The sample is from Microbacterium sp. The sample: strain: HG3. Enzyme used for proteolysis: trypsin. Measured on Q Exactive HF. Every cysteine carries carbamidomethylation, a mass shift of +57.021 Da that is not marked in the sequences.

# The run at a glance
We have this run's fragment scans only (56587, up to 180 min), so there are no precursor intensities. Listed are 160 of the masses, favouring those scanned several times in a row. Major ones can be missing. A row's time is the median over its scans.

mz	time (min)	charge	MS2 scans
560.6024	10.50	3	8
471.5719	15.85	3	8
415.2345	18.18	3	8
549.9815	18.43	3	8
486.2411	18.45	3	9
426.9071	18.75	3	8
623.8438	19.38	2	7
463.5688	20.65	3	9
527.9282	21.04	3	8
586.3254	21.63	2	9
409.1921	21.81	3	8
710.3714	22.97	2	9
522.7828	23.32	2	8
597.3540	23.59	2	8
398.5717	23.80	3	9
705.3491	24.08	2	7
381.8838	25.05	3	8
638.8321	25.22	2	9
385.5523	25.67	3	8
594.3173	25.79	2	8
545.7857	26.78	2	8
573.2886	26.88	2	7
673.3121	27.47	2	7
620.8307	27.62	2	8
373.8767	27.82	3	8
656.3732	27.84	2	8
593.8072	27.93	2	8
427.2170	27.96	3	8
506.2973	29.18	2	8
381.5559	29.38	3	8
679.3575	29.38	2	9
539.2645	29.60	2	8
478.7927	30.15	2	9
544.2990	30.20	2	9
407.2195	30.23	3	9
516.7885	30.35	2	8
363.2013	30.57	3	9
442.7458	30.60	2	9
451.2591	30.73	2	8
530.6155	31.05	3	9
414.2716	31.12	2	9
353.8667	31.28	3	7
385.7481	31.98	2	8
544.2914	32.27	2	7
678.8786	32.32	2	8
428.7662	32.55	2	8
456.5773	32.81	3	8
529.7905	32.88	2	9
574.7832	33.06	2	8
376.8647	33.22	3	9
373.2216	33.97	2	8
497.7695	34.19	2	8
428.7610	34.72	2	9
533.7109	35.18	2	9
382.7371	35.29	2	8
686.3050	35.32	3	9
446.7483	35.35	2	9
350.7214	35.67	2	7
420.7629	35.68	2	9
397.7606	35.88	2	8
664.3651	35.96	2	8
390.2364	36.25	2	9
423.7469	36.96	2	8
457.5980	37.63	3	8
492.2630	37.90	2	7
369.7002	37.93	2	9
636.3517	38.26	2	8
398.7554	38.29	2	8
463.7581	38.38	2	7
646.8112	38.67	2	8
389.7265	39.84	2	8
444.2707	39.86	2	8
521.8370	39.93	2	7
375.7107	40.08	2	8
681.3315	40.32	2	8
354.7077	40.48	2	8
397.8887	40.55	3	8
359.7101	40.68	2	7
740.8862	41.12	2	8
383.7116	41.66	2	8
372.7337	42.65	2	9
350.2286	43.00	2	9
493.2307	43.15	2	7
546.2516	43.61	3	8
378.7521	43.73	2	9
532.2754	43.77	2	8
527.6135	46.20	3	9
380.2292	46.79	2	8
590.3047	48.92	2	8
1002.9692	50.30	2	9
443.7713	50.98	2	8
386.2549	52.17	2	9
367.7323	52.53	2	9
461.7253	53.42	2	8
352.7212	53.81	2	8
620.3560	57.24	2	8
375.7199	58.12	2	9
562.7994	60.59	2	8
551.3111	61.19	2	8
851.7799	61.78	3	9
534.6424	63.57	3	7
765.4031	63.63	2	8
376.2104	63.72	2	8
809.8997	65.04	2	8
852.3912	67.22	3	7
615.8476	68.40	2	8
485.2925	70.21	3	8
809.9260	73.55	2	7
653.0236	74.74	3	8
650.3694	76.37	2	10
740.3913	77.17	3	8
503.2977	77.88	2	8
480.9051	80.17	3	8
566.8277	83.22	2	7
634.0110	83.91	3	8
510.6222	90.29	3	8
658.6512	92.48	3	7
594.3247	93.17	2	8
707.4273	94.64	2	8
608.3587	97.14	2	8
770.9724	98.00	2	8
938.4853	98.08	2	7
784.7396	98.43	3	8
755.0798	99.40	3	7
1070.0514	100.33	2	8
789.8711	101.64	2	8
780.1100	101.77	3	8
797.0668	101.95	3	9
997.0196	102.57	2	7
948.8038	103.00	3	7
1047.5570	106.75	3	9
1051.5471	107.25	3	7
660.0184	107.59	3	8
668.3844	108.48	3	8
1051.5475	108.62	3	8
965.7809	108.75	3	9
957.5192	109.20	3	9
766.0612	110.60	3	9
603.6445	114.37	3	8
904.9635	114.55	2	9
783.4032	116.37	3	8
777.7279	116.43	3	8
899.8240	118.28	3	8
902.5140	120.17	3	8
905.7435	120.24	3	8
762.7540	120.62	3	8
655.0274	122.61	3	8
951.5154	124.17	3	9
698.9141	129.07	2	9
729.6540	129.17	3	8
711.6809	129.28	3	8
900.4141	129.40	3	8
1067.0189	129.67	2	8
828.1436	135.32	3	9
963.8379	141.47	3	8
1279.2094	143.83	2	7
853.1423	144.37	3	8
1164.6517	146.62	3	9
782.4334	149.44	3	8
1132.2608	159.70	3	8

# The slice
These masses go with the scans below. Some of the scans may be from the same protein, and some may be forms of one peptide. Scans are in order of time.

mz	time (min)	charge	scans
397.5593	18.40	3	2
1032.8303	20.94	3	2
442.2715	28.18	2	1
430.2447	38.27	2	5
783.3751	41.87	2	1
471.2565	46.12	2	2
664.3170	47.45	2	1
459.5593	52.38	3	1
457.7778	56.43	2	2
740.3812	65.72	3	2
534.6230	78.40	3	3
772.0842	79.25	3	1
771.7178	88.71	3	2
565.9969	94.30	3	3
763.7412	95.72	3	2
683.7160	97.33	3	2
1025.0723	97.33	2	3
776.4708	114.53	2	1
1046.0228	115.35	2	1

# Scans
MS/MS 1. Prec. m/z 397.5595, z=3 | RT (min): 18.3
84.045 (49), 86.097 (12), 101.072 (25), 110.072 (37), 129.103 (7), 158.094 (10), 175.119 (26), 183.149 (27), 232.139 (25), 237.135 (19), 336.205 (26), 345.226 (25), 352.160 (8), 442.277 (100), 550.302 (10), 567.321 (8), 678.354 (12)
Potential peptides:
1. VVHVDQAPIGR [99%]
From: UvrABC system protein A (uvrA, A0AAJ5VDV8, Microbacterium maritypicum)
Fragment annotation:
| m/z | ion |
|---|---|
| 175.12 | y1 |
| 232.14 | y2 |
| 345.23 | y3 |
| 442.28 | y4 |
| 336.21 | b3 |
| 550.30 | b5 |
| 678.35 | b6 |
| 158.09 | y1-NH3 |
| 237.14 | internal VH |
| 352.16 | internal HVD |
| 84.05 | imm Q-NH3 |
| 86.10 | imm L/I |
| 101.07 | imm Q |
| 110.07 | imm H |

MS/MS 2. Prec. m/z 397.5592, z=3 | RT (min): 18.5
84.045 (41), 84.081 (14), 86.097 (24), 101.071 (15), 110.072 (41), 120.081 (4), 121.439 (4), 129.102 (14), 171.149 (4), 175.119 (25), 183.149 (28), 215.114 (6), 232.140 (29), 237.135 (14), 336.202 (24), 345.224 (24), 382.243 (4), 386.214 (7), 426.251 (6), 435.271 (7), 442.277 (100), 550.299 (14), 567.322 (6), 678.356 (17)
Same precursor as scan 1 and at about the same time. Recurring here: that scan's b3, b5, b6, y1, y2, y3 and y4.
Potential peptides:
1. VVHVDQAPIGR [99%]
From: UvrABC system protein A (uvrA, A0AAJ5VDV8, Microbacterium maritypicum)
Fragment annotation:
| m/z | ion |
|---|---|
| 175.12 | y1 |
| 232.14 | y2 |
| 345.22 | y3 |
| 442.28 | y4 |
| 336.20 | b3 |
| 435.27 | b4 |
| 550.30 | b5 |
| 678.36 | b6 |
| 215.11 | y2-NH3 |
| 171.15 | a2 |
| 237.14 | internal VH |
| 84.05 | imm Q-NH3 |
| 86.10 | imm L/I |
| 101.07 | imm Q |
| 110.07 | imm H |

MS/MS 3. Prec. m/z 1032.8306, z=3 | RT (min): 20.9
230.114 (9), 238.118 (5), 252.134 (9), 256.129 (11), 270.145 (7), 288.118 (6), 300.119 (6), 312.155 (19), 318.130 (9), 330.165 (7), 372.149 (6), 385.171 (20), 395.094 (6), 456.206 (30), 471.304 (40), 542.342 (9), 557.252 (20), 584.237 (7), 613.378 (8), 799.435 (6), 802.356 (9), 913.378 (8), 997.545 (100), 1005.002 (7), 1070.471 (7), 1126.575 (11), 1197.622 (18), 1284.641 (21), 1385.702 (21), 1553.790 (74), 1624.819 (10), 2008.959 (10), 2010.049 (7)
Potential peptides:
1. LSETQNEQSAPASEAPATSAEPTGEAAPARK [90%]
Fragment annotation:
| m/z | ion |
|---|---|
| 471.30 | y4 |
| 542.34 | y5 |
| 613.38 | y6 |
| 799.44 | y8 |
| 997.55 | y10 |
| 1126.58 | y11 |
| 1197.62 | y12 |
| 1284.64 | y13 |
| 1385.70 | y14 |
| 1553.79 | y16 |
| 1624.82 | y17 |
| 1005.00 | y21++ |
| 330.17 | b3 |
| 802.36 | b7 |
| 312.16 | b3-H2O |
| 913.38 | b8-NH3 |
| 1070.47 | b10-H2O |
| 230.11 | internal TQ |
| 238.12 | internal SAP-H2O |
| 252.13 | internal PAT-H2O |
| 256.13 | internal SAP |
| 270.15 | internal PAT |
| 288.12 | internal ASE |
| 300.12 | internal SET-H2O |
| 318.13 | internal SET |
| 372.15 | internal QNE |
| 385.17 | internal PASE |
| 456.21 | internal PASEA |
| 557.25 | internal PATSAE |

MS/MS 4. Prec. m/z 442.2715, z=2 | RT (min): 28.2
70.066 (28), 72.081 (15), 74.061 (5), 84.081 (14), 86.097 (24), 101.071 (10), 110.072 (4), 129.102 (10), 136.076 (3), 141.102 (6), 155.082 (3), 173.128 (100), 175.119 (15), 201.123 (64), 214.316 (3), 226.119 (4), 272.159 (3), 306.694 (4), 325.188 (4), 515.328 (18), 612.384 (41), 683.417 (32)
Potential peptides:
1. TVAPGAVLR [99%]
Fragment annotation:
| m/z | ion |
|---|---|
| 175.12 | y1 |
| 515.33 | y5 |
| 612.38 | y6 |
| 306.69 | y6++ |
| 683.42 | y7 |
| 201.12 | b2 |
| 272.16 | b3 |
| 74.06 | a1 |
| 173.13 | a2 |
| 155.08 | internal PG |
| 226.12 | internal APG |
| 325.19 | internal VAPG |
| 70.07 | imm P |
| 72.08 | imm V |
| 86.10 | imm L/I |

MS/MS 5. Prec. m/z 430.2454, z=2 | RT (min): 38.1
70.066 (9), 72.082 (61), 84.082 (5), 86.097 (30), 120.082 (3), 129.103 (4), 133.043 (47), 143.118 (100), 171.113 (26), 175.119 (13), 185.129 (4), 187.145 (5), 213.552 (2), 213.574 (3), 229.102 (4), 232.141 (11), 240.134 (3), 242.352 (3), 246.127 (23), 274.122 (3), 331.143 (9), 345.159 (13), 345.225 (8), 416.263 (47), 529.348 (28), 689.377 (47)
Potential peptides:
1. AVCLALGR [99%]
From: Dihydrolipoamide acetyltransferase component of pyruvate dehydrogenase complex (PWF71_08550, A0AAJ5VEG3, Microbacterium maritypicum)
Fragment annotation:
| m/z | ion |
|---|---|
| 175.12 | y1 |
| 232.14 | y2 |
| 345.23 | y3 |
| 416.26 | y4 |
| 529.35 | y5 |
| 689.38 | y6 |
| 171.11 | b2 |
| 331.14 | b3 |
| 143.12 | a2 |
| 185.13 | internal LA |
| 246.13 | internal CL-CO |
| 274.12 | internal CL |
| 345.16 | internal CLA |
| 72.08 | imm V |
| 86.10 | imm L/I |
| 133.04 | imm C(cam) |

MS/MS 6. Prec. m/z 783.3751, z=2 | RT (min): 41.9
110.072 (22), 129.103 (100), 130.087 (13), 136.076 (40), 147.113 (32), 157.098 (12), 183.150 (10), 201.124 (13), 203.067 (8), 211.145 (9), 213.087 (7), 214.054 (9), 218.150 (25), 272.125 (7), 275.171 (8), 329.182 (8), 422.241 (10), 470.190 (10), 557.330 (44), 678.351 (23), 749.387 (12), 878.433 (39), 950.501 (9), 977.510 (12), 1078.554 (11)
Potential peptides:
1. GVDSETVEAGQAFGAK [99%]
Fragment annotation:
| m/z | ion |
|---|---|
| 147.11 | y1 |
| 218.15 | y2 |
| 275.17 | y3 |
| 422.24 | y4 |
| 678.35 | y7 |
| 749.39 | y8 |
| 878.43 | y9 |
| 977.51 | y10 |
| 1078.55 | y11 |
| 157.10 | b2 |
| 272.13 | b3 |
| 130.09 | y1-NH3 |
| 201.12 | y2-NH3 |
| 470.19 | b5-H2O |
| 129.10 | a2 |
| 203.07 | internal DS |

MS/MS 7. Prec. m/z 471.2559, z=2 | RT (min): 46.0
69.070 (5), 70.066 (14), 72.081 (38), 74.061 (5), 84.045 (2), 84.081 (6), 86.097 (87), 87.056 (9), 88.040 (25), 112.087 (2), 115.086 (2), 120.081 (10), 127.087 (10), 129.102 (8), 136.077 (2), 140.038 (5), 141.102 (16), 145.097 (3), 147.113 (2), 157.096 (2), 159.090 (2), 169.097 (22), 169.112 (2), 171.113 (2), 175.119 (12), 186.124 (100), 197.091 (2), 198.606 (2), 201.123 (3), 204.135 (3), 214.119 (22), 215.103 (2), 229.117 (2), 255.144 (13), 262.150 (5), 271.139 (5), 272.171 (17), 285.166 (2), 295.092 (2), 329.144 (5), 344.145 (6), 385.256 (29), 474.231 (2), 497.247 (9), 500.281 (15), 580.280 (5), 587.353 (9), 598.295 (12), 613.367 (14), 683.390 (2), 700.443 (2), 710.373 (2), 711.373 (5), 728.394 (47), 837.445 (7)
Potential peptides:
1. NVDLDIPR [50%]
2. NVDIDIPR [50%]
Mass alone cannot separate the I and L versions.
From: UvrABC system protein A (uvrA, A0AAJ5VDV8, Microbacterium maritypicum)
Fragment annotation, taking the likeliest candidate:
| m/z | ion |
|---|---|
| 175.12 | y1 |
| 272.17 | y2 |
| 385.26 | y3 |
| 500.28 | y4 |
| 613.37 | y5 |
| 728.39 | y6 |
| 214.12 | b2 |
| 329.14 | b3 |
| 255.14 | y2-NH3 |
| 711.37 | y6-NH3 |
| 197.09 | b2-NH3 |
| 87.06 | a1 |
| 186.12 | a2 |
| 201.12 | internal DL-CO |
| 215.10 | internal VD |
| 229.12 | internal DL |
| 344.15 | internal DLD |
| 70.07 | imm P |
| 72.08 | imm V |
| 86.10 | imm L/I |
| 88.04 | imm D |
| 112.09 | imm R-NH3 |

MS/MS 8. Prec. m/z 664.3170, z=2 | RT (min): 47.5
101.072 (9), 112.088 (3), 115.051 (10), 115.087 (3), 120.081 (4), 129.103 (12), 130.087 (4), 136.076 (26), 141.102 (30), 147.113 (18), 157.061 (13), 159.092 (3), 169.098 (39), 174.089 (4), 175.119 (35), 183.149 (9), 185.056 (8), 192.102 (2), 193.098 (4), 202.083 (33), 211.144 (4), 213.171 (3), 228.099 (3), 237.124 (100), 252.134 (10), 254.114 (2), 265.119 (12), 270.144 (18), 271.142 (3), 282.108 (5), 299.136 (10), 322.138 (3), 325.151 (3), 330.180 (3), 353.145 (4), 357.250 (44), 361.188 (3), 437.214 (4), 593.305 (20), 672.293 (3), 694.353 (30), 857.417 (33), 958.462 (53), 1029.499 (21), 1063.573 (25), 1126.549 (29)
Potential peptides:
1. SNPATYTGVFDR [99%]
From: UvrABC system protein A (uvrA, A0AAJ5VDV8, Microbacterium maritypicum)
Fragment annotation:
| m/z | ion |
|---|---|
| 175.12 | y1 |
| 437.21 | y3 |
| 593.31 | y5 |
| 694.35 | y6 |
| 857.42 | y7 |
| 958.46 | y8 |
| 1029.50 | y9 |
| 1126.55 | y10 |
| 202.08 | b2 |
| 299.14 | b3 |
| 185.06 | b2-NH3 |
| 282.11 | b3-NH3 |
| 353.15 | b4-NH3 |
| 174.09 | a2 |
| 271.14 | a3 |
| 141.10 | internal PA-CO |
| 169.10 | internal PA |
| 237.12 | internal TY-CO |
| 252.13 | internal PAT-H2O |
| 265.12 | internal TY |
| 270.14 | internal PAT |
| 322.14 | internal YTG |
| 112.09 | imm R-NH3 |
| 120.08 | imm F |
| 136.08 | imm Y |

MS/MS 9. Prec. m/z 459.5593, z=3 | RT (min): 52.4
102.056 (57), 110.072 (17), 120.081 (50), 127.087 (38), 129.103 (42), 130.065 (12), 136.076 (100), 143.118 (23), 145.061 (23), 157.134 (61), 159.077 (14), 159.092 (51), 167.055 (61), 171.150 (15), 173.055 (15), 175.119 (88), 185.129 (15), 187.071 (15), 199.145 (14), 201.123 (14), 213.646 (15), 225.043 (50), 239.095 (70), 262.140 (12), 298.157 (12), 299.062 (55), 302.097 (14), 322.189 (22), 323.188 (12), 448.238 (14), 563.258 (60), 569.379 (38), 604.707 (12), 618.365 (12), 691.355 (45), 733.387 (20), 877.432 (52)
Potential peptides:
1. DGEVVWKDLCR [99%]
From: Threonine--tRNA ligase (thrS, A0AAD3X8C7, Microbacterium maritypicum)
Fragment annotation:
| m/z | ion |
|---|---|
| 175.12 | y1 |
| 448.24 | y3 |
| 563.26 | y4 |
| 691.36 | y5 |
| 877.43 | y6 |
| 173.06 | b2 |
| 302.10 | b3 |
| 145.06 | a2 |
| 102.06 | imm E |
| 159.09 | imm W |

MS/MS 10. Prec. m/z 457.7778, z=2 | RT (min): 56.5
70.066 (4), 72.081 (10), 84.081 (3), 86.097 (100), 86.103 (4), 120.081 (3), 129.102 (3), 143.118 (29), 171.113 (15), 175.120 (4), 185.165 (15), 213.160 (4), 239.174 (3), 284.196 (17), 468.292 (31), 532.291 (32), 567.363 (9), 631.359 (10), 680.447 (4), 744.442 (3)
Potential peptides:
1. GLIVPM(ox)IR [99%]
From: Dihydrolipoamide acetyltransferase component of pyruvate dehydrogenase complex (PWF71_08550, A0AAJ5VEG3, Microbacterium maritypicum)
Fragment annotation:
| m/z | ion |
|---|---|
| 175.12 | y1 |
| 532.29 | y4 |
| 631.36 | y5 |
| 744.44 | y6 |
| 171.11 | b2 |
| 284.20 | b3 |
| 468.29 | y4-CH4SO |
| 567.36 | y5-CH4SO |
| 680.45 | y6-CH4SO |
| 143.12 | a2 |
| 185.17 | internal IV-CO |
| 213.16 | internal IV |
| 70.07 | imm P |
| 72.08 | imm V |
| 86.10 | imm L/I |

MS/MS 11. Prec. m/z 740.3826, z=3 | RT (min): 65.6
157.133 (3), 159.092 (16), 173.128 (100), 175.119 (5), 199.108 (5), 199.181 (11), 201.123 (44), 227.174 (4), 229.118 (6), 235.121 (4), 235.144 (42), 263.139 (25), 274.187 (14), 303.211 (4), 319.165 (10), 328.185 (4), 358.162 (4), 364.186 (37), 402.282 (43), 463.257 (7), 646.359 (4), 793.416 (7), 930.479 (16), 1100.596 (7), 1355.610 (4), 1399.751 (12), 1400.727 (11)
Potential peptides:
1. SIYVLDEPTTGLHFEDVRK [99%]
From: UvrABC system protein A (uvrA, A0AAJ5VDV8, Microbacterium maritypicum)
Fragment annotation:
| m/z | ion |
|---|---|
| 303.21 | y2 |
| 402.28 | y3 |
| 646.36 | y5 |
| 793.42 | y6 |
| 930.48 | y7 |
| 1100.60 | y9 |
| 1399.75 | y12 |
| 201.12 | b2 |
| 364.19 | b3 |
| 463.26 | b4 |
| 173.13 | a2 |
| 199.11 | internal PT |
| 229.12 | internal LD |
| 235.14 | internal YV-CO |
| 263.14 | internal YV |
| 328.19 | internal VLD |
| 358.16 | internal LDE |

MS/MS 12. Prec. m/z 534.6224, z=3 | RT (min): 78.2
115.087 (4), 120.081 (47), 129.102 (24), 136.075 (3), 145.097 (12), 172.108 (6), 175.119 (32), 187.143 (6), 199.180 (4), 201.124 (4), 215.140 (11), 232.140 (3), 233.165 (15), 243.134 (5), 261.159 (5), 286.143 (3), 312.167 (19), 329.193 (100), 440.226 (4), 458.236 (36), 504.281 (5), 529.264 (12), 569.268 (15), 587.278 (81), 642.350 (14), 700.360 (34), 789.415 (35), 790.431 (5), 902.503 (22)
Potential peptides:
1. FLKDVADLLEEPGR [85%]
2. FLKDVADILEEPGR [10%]
Mass alone cannot separate the I and L versions.
From: Dihydrolipoamide acetyltransferase component of pyruvate dehydrogenase complex (PWF71_08550, A0AAJ5VEG3, Microbacterium maritypicum)
Fragment annotation, taking the likeliest candidate:
| m/z | ion |
|---|---|
| 175.12 | y1 |
| 232.14 | y2 |
| 329.19 | y3 |
| 458.24 | y4 |
| 587.28 | y5 |
| 700.36 | y6 |
| 261.16 | b2 |
| 504.28 | b4 |
| 789.42 | b7 |
| 902.50 | b8 |
| 312.17 | y3-NH3 |
| 440.23 | y4-H2O |
| 569.27 | y5-H2O |
| 233.17 | a2 |
| 215.14 | internal LE-CO |
| 243.13 | internal LE |
| 120.08 | imm F |

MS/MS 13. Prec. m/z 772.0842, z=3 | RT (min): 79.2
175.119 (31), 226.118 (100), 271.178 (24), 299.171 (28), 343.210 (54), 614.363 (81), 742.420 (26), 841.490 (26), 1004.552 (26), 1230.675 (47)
Potential peptides:
1. AAGVVIDDAAVTPQYVQGLTPAR as its M+2 isotope [45%]
2. AAGVVIDDAAVTPQYVQGITPAR as its M+2 isotope [45%]
Mass alone cannot separate the I and L versions.
From: DUF808 family protein (F6W70_00160, A0AAD3X292, Microbacterium maritypicum)
Fragment annotation, taking the likeliest candidate:
| m/z | ion |
|---|---|
| 175.12 | y1 |
| 343.21 | y3 |
| 614.36 | y6 |
| 742.42 | y7 |
| 841.49 | y8 |
| 1004.55 | y9 |
| 299.17 | b4 |
| 271.18 | a4 |
| 226.12 | internal PQ |

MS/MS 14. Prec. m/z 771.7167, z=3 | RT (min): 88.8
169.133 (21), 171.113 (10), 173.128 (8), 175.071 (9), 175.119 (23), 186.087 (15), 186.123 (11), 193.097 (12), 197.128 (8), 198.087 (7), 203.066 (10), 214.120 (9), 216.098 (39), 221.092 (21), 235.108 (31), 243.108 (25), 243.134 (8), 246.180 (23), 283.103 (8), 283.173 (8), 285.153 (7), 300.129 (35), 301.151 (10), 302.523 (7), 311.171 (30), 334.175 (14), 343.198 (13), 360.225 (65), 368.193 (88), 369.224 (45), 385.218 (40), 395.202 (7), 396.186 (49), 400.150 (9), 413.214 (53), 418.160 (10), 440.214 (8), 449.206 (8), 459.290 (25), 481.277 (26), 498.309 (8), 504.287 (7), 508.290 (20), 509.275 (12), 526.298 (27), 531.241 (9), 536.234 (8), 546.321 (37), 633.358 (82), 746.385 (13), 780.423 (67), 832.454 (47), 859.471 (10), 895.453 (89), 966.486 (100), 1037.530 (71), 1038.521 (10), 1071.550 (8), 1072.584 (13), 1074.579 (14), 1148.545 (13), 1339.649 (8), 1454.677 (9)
Potential peptides:
1. GGQGLIGYIDSSQAADFSSVNVK [99%]
Fragment annotation:
| m/z | ion |
|---|---|
| 246.18 | y2 |
| 360.23 | y3 |
| 459.29 | y4 |
| 546.32 | y5 |
| 633.36 | y6 |
| 780.42 | y7 |
| 895.45 | y8 |
| 966.49 | y9 |
| 1037.53 | y10 |
| 1339.65 | y13 |
| 1454.68 | y14 |
| 243.11 | b3 |
| 300.13 | b4 |
| 413.21 | b5 |
| 526.30 | b6 |
| 746.39 | b8 |
| 859.47 | b9 |
| 1148.55 | b12 |
| 343.20 | y3-NH3 |
| 283.10 | b4-NH3 |
| 395.20 | b5-H2O |
| 396.19 | b5-NH3 |
| 508.29 | b6-H2O |
| 509.28 | b6-NH3 |
| 385.22 | a5 |
| 171.11 | internal GL |
| 175.07 | internal SS |
| 186.09 | internal GQ |
| 186.12 | internal VN-CO |
| 193.10 | internal GY-CO |
| 198.09 | internal SQ-H2O |
| 203.07 | internal DS |
| 214.12 | internal VN |
| 216.10 | internal SQ |
| 221.09 | internal GY |
| 235.11 | internal FS |
| 301.15 | internal SVN |
| 334.18 | internal IGY |
| 449.21 | internal GYID |

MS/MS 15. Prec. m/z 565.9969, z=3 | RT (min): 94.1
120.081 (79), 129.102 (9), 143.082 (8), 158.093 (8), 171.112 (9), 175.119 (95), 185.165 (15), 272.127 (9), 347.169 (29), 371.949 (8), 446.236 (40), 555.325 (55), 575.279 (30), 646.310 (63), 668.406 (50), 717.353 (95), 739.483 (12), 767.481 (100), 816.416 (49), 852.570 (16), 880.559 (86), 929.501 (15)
Potential peptides:
1. RLGIDLVLVAAEVGDR [99%]
From: a variant or close relative of Dihydrolipoamide acetyltransferase component of pyruvate dehydrogenase complex (PWF71_08550, A0AAJ5VEG3, Microbacterium maritypicum)
Fragment annotation:
| m/z | ion |
|---|---|
| 175.12 | y1 |
| 347.17 | y3 |
| 446.24 | y4 |
| 575.28 | y5 |
| 646.31 | y6 |
| 717.35 | y7 |
| 816.42 | y8 |
| 929.50 | y9 |
| 555.33 | b5 |
| 668.41 | b6 |
| 767.48 | b7 |
| 880.56 | b8 |
| 158.09 | y1-NH3 |
| 739.48 | a7 |
| 852.57 | a8 |
| 143.08 | internal AA |
| 171.11 | internal LG |
| 272.13 | internal AAE |

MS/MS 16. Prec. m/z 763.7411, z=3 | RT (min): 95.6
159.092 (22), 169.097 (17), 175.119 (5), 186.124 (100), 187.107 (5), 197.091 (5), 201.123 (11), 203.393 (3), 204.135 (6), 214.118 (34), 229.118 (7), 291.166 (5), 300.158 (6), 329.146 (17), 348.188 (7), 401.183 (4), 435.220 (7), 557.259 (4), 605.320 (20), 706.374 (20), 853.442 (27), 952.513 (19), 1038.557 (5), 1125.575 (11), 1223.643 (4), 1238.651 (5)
Potential peptides:
1. NVDLDIPRDSLVVFTGLSGSGK [50%]
2. NVDIDIPRDSLVVFTGLSGSGK [50%]
Mass alone cannot separate the I and L versions.
From: UvrABC system protein A (uvrA, A0AAJ5VDV8, Microbacterium maritypicum)
Fragment annotation, taking the likeliest candidate:
| m/z | ion |
|---|---|
| 204.14 | y2 |
| 291.17 | y3 |
| 348.19 | y4 |
| 435.22 | y5 |
| 605.32 | y7 |
| 706.37 | y8 |
| 853.44 | y9 |
| 952.51 | y10 |
| 1038.56 | y20++ |
| 214.12 | b2 |
| 329.15 | b3 |
| 557.26 | b5 |
| 1238.65 | b11 |
| 187.11 | y2-NH3 |
| 197.09 | b2-NH3 |
| 186.12 | a2 |
| 201.12 | internal SL |
| 229.12 | internal DL |

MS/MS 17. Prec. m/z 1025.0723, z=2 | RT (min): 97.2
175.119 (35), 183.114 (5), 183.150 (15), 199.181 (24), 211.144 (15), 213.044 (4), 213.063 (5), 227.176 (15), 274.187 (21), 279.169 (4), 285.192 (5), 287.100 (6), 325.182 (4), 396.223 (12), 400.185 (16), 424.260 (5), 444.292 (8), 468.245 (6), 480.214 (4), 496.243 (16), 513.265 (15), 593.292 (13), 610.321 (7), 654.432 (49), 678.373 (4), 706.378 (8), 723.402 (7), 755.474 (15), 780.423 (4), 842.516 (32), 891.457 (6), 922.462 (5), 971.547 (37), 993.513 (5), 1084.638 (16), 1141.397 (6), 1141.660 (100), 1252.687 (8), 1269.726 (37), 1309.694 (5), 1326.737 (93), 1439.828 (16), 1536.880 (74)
Potential peptides:
1. ILGDNPLGQGLESTPLGIVR [99%]
From: Coenzyme F420-0:L-glutamate ligase (NMQ05_08385, A0ACD4BAV2, Microbacterium maritypicum)
Fragment annotation:
| m/z | ion |
|---|---|
| 175.12 | y1 |
| 274.19 | y2 |
| 444.29 | y4 |
| 654.43 | y6 |
| 755.47 | y7 |
| 842.52 | y8 |
| 971.55 | y9 |
| 1084.64 | y10 |
| 1141.66 | y11 |
| 1269.73 | y12 |
| 1326.74 | y13 |
| 1439.83 | y14 |
| 1536.88 | y15 |
| 227.18 | b2 |
| 513.27 | b5 |
| 610.32 | b6 |
| 723.40 | b7 |
| 780.42 | b8 |
| 1252.69 | y12-NH3 |
| 1309.69 | y13-NH3 |
| 496.24 | b5-NH3 |
| 593.29 | b6-NH3 |
| 706.38 | b7-NH3 |
| 891.46 | b9-NH3 |
| 199.18 | a2 |
| 183.15 | internal PL-CO |
| 211.14 | internal PL |
| 287.10 | internal GDN |
| 396.22 | internal PLGQ |
| 400.19 | internal LGDN |

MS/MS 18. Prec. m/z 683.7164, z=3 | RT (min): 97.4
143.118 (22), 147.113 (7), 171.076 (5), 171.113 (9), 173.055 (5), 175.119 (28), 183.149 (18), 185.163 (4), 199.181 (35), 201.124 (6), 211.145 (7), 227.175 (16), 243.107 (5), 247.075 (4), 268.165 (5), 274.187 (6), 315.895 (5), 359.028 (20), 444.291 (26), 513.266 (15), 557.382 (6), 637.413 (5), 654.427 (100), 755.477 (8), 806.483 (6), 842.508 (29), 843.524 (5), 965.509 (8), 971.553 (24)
Same neutral mass as scan 17, in a different charge state and at about the same time. Shared peaks include scan 17's b5, y1, y2, y4, y6, y7, y8 and y9.
Potential peptides:
1. ILGDNPLGQGLESTPLGIVR [99%]
From: Coenzyme F420-0:L-glutamate ligase (NMQ05_08385, A0ACD4BAV2, Microbacterium maritypicum)
Fragment annotation:
| m/z | ion |
|---|---|
| 175.12 | y1 |
| 274.19 | y2 |
| 444.29 | y4 |
| 557.38 | y5 |
| 654.43 | y6 |
| 755.48 | y7 |
| 842.51 | y8 |
| 971.55 | y9 |
| 227.18 | b2 |
| 513.27 | b5 |
| 965.51 | b10 |
| 199.18 | a2 |
| 143.12 | internal LG-CO |
| 171.11 | internal LG |
| 173.06 | internal GD |
| 183.15 | internal PL-CO |
| 211.15 | internal PL |
| 243.11 | internal GQG |
| 268.17 | internal PLG |

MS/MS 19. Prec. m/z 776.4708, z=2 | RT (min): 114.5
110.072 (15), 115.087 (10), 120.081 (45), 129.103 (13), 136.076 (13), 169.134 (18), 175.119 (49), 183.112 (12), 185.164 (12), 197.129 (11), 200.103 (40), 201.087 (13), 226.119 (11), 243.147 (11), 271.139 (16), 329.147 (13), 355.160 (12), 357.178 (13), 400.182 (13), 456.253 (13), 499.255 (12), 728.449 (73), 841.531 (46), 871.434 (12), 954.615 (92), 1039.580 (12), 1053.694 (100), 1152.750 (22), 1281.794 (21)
Potential peptides:
1. AAGAEVVILPMLVLR [99%]
Fragment annotation:
| m/z | ion |
|---|---|
| 175.12 | y1 |
| 728.45 | y6 |
| 841.53 | y7 |
| 954.62 | y8 |
| 1152.75 | y10 |
| 1281.79 | y11 |
| 200.10 | b3 |
| 271.14 | b4 |
| 400.18 | b5 |
| 499.26 | b6 |
| 115.09 | a2 |
| 243.15 | a4 |
| 201.09 | internal AE |
| 329.15 | internal AGAE |
| 357.18 | internal GAEV |

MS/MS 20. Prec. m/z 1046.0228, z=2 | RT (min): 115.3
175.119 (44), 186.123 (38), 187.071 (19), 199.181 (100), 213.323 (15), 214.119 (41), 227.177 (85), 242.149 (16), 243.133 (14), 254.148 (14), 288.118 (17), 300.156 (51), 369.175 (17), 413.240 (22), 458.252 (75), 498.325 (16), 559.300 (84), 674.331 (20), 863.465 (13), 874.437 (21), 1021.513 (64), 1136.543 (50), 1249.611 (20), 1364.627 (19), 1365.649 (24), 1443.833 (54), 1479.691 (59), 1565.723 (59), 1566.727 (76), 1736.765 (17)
Potential peptides:
1. LLEGLSNDLDFSLDTPWR [99%]
From: UvrABC system protein A (uvrA, A0AAJ5VDV8, Microbacterium maritypicum)
Fragment annotation:
| m/z | ion |
|---|---|
| 175.12 | y1 |
| 458.25 | y3 |
| 559.30 | y4 |
| 674.33 | y5 |
| 874.44 | y7 |
| 1021.51 | y8 |
| 1136.54 | y9 |
| 1249.61 | y10 |
| 1364.63 | y11 |
| 1565.72 | y13 |
| 227.18 | b2 |
| 413.24 | b4 |
| 199.18 | a2 |
| 187.07 | internal EG |
| 243.13 | internal LE |
| 300.16 | internal LEG |
| 1566.73 | y13 isotope |

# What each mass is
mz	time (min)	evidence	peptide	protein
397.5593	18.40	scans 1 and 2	VVHVDQAPIGR	uvrA
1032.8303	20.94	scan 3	LSETQNEQSAPASEAPATSAEPTGEAAPARK	-
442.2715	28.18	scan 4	TVAPGAVLR	-
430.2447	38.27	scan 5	AVCLALGR	Dihydrolipoamide acetyltransferase component of pyruvate dehydrogenase complex (A0AAJ5VEG3)
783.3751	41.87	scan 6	GVDSETVEAGQAFGAK	-
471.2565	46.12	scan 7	NVDLDIPR (I or L uncertain)	uvrA
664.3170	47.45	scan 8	SNPATYTGVFDR	uvrA
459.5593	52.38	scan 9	DGEVVWKDLCR	thrS
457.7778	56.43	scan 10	GLIVPM(ox)IR	Dihydrolipoamide acetyltransferase component of pyruvate dehydrogenase complex (A0AAJ5VEG3)
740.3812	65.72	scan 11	SIYVLDEPTTGLHFEDVRK	uvrA
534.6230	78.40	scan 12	FLKDVADLLEEPGR	Dihydrolipoamide acetyltransferase component of pyruvate dehydrogenase complex (A0AAJ5VEG3)
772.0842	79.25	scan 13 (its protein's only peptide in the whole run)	AAGVVIDDAAVTPQYVQGLTPAR as its M+2 isotope (I or L uncertain)	DUF808 family protein (A0AAD3X292) (rests on one peptide)
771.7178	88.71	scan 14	GGQGLIGYIDSSQAADFSSVNVK	-
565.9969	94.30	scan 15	RLGIDLVLVAAEVGDR	a variant or close relative of Dihydrolipoamide acetyltransferase component of pyruvate dehydrogenase complex (A0AAJ5VEG3)
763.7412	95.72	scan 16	NVDLDIPRDSLVVFTGLSGSGK (I or L uncertain)	uvrA
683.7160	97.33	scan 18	ILGDNPLGQGLESTPLGIVR	Coenzyme F420-0:L-glutamate ligase (A0ACD4BAV2)
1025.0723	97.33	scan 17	ILGDNPLGQGLESTPLGIVR	Coenzyme F420-0:L-glutamate ligase (A0ACD4BAV2)
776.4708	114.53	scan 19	AAGAEVVILPMLVLR	-
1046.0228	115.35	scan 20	LLEGLSNDLDFSLDTPWR	uvrA

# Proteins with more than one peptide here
- Scans 1, 2, 7, 8, 11, 16 and 20: 6 peptides of UvrABC system protein A (uvrA, A0AAJ5VDV8, Microbacterium maritypicum). These scans cover residues 24-45, 334-351, 697-707, 711-722 and 864-882 of its 962 residues.
- Scans 5, 10, 12 and 15: 4 peptides of Dihydrolipoamide acetyltransferase component of pyruvate dehydrogenase complex (PWF71_08550, A0AAJ5VEG3, Microbacterium maritypicum) or of its close relatives.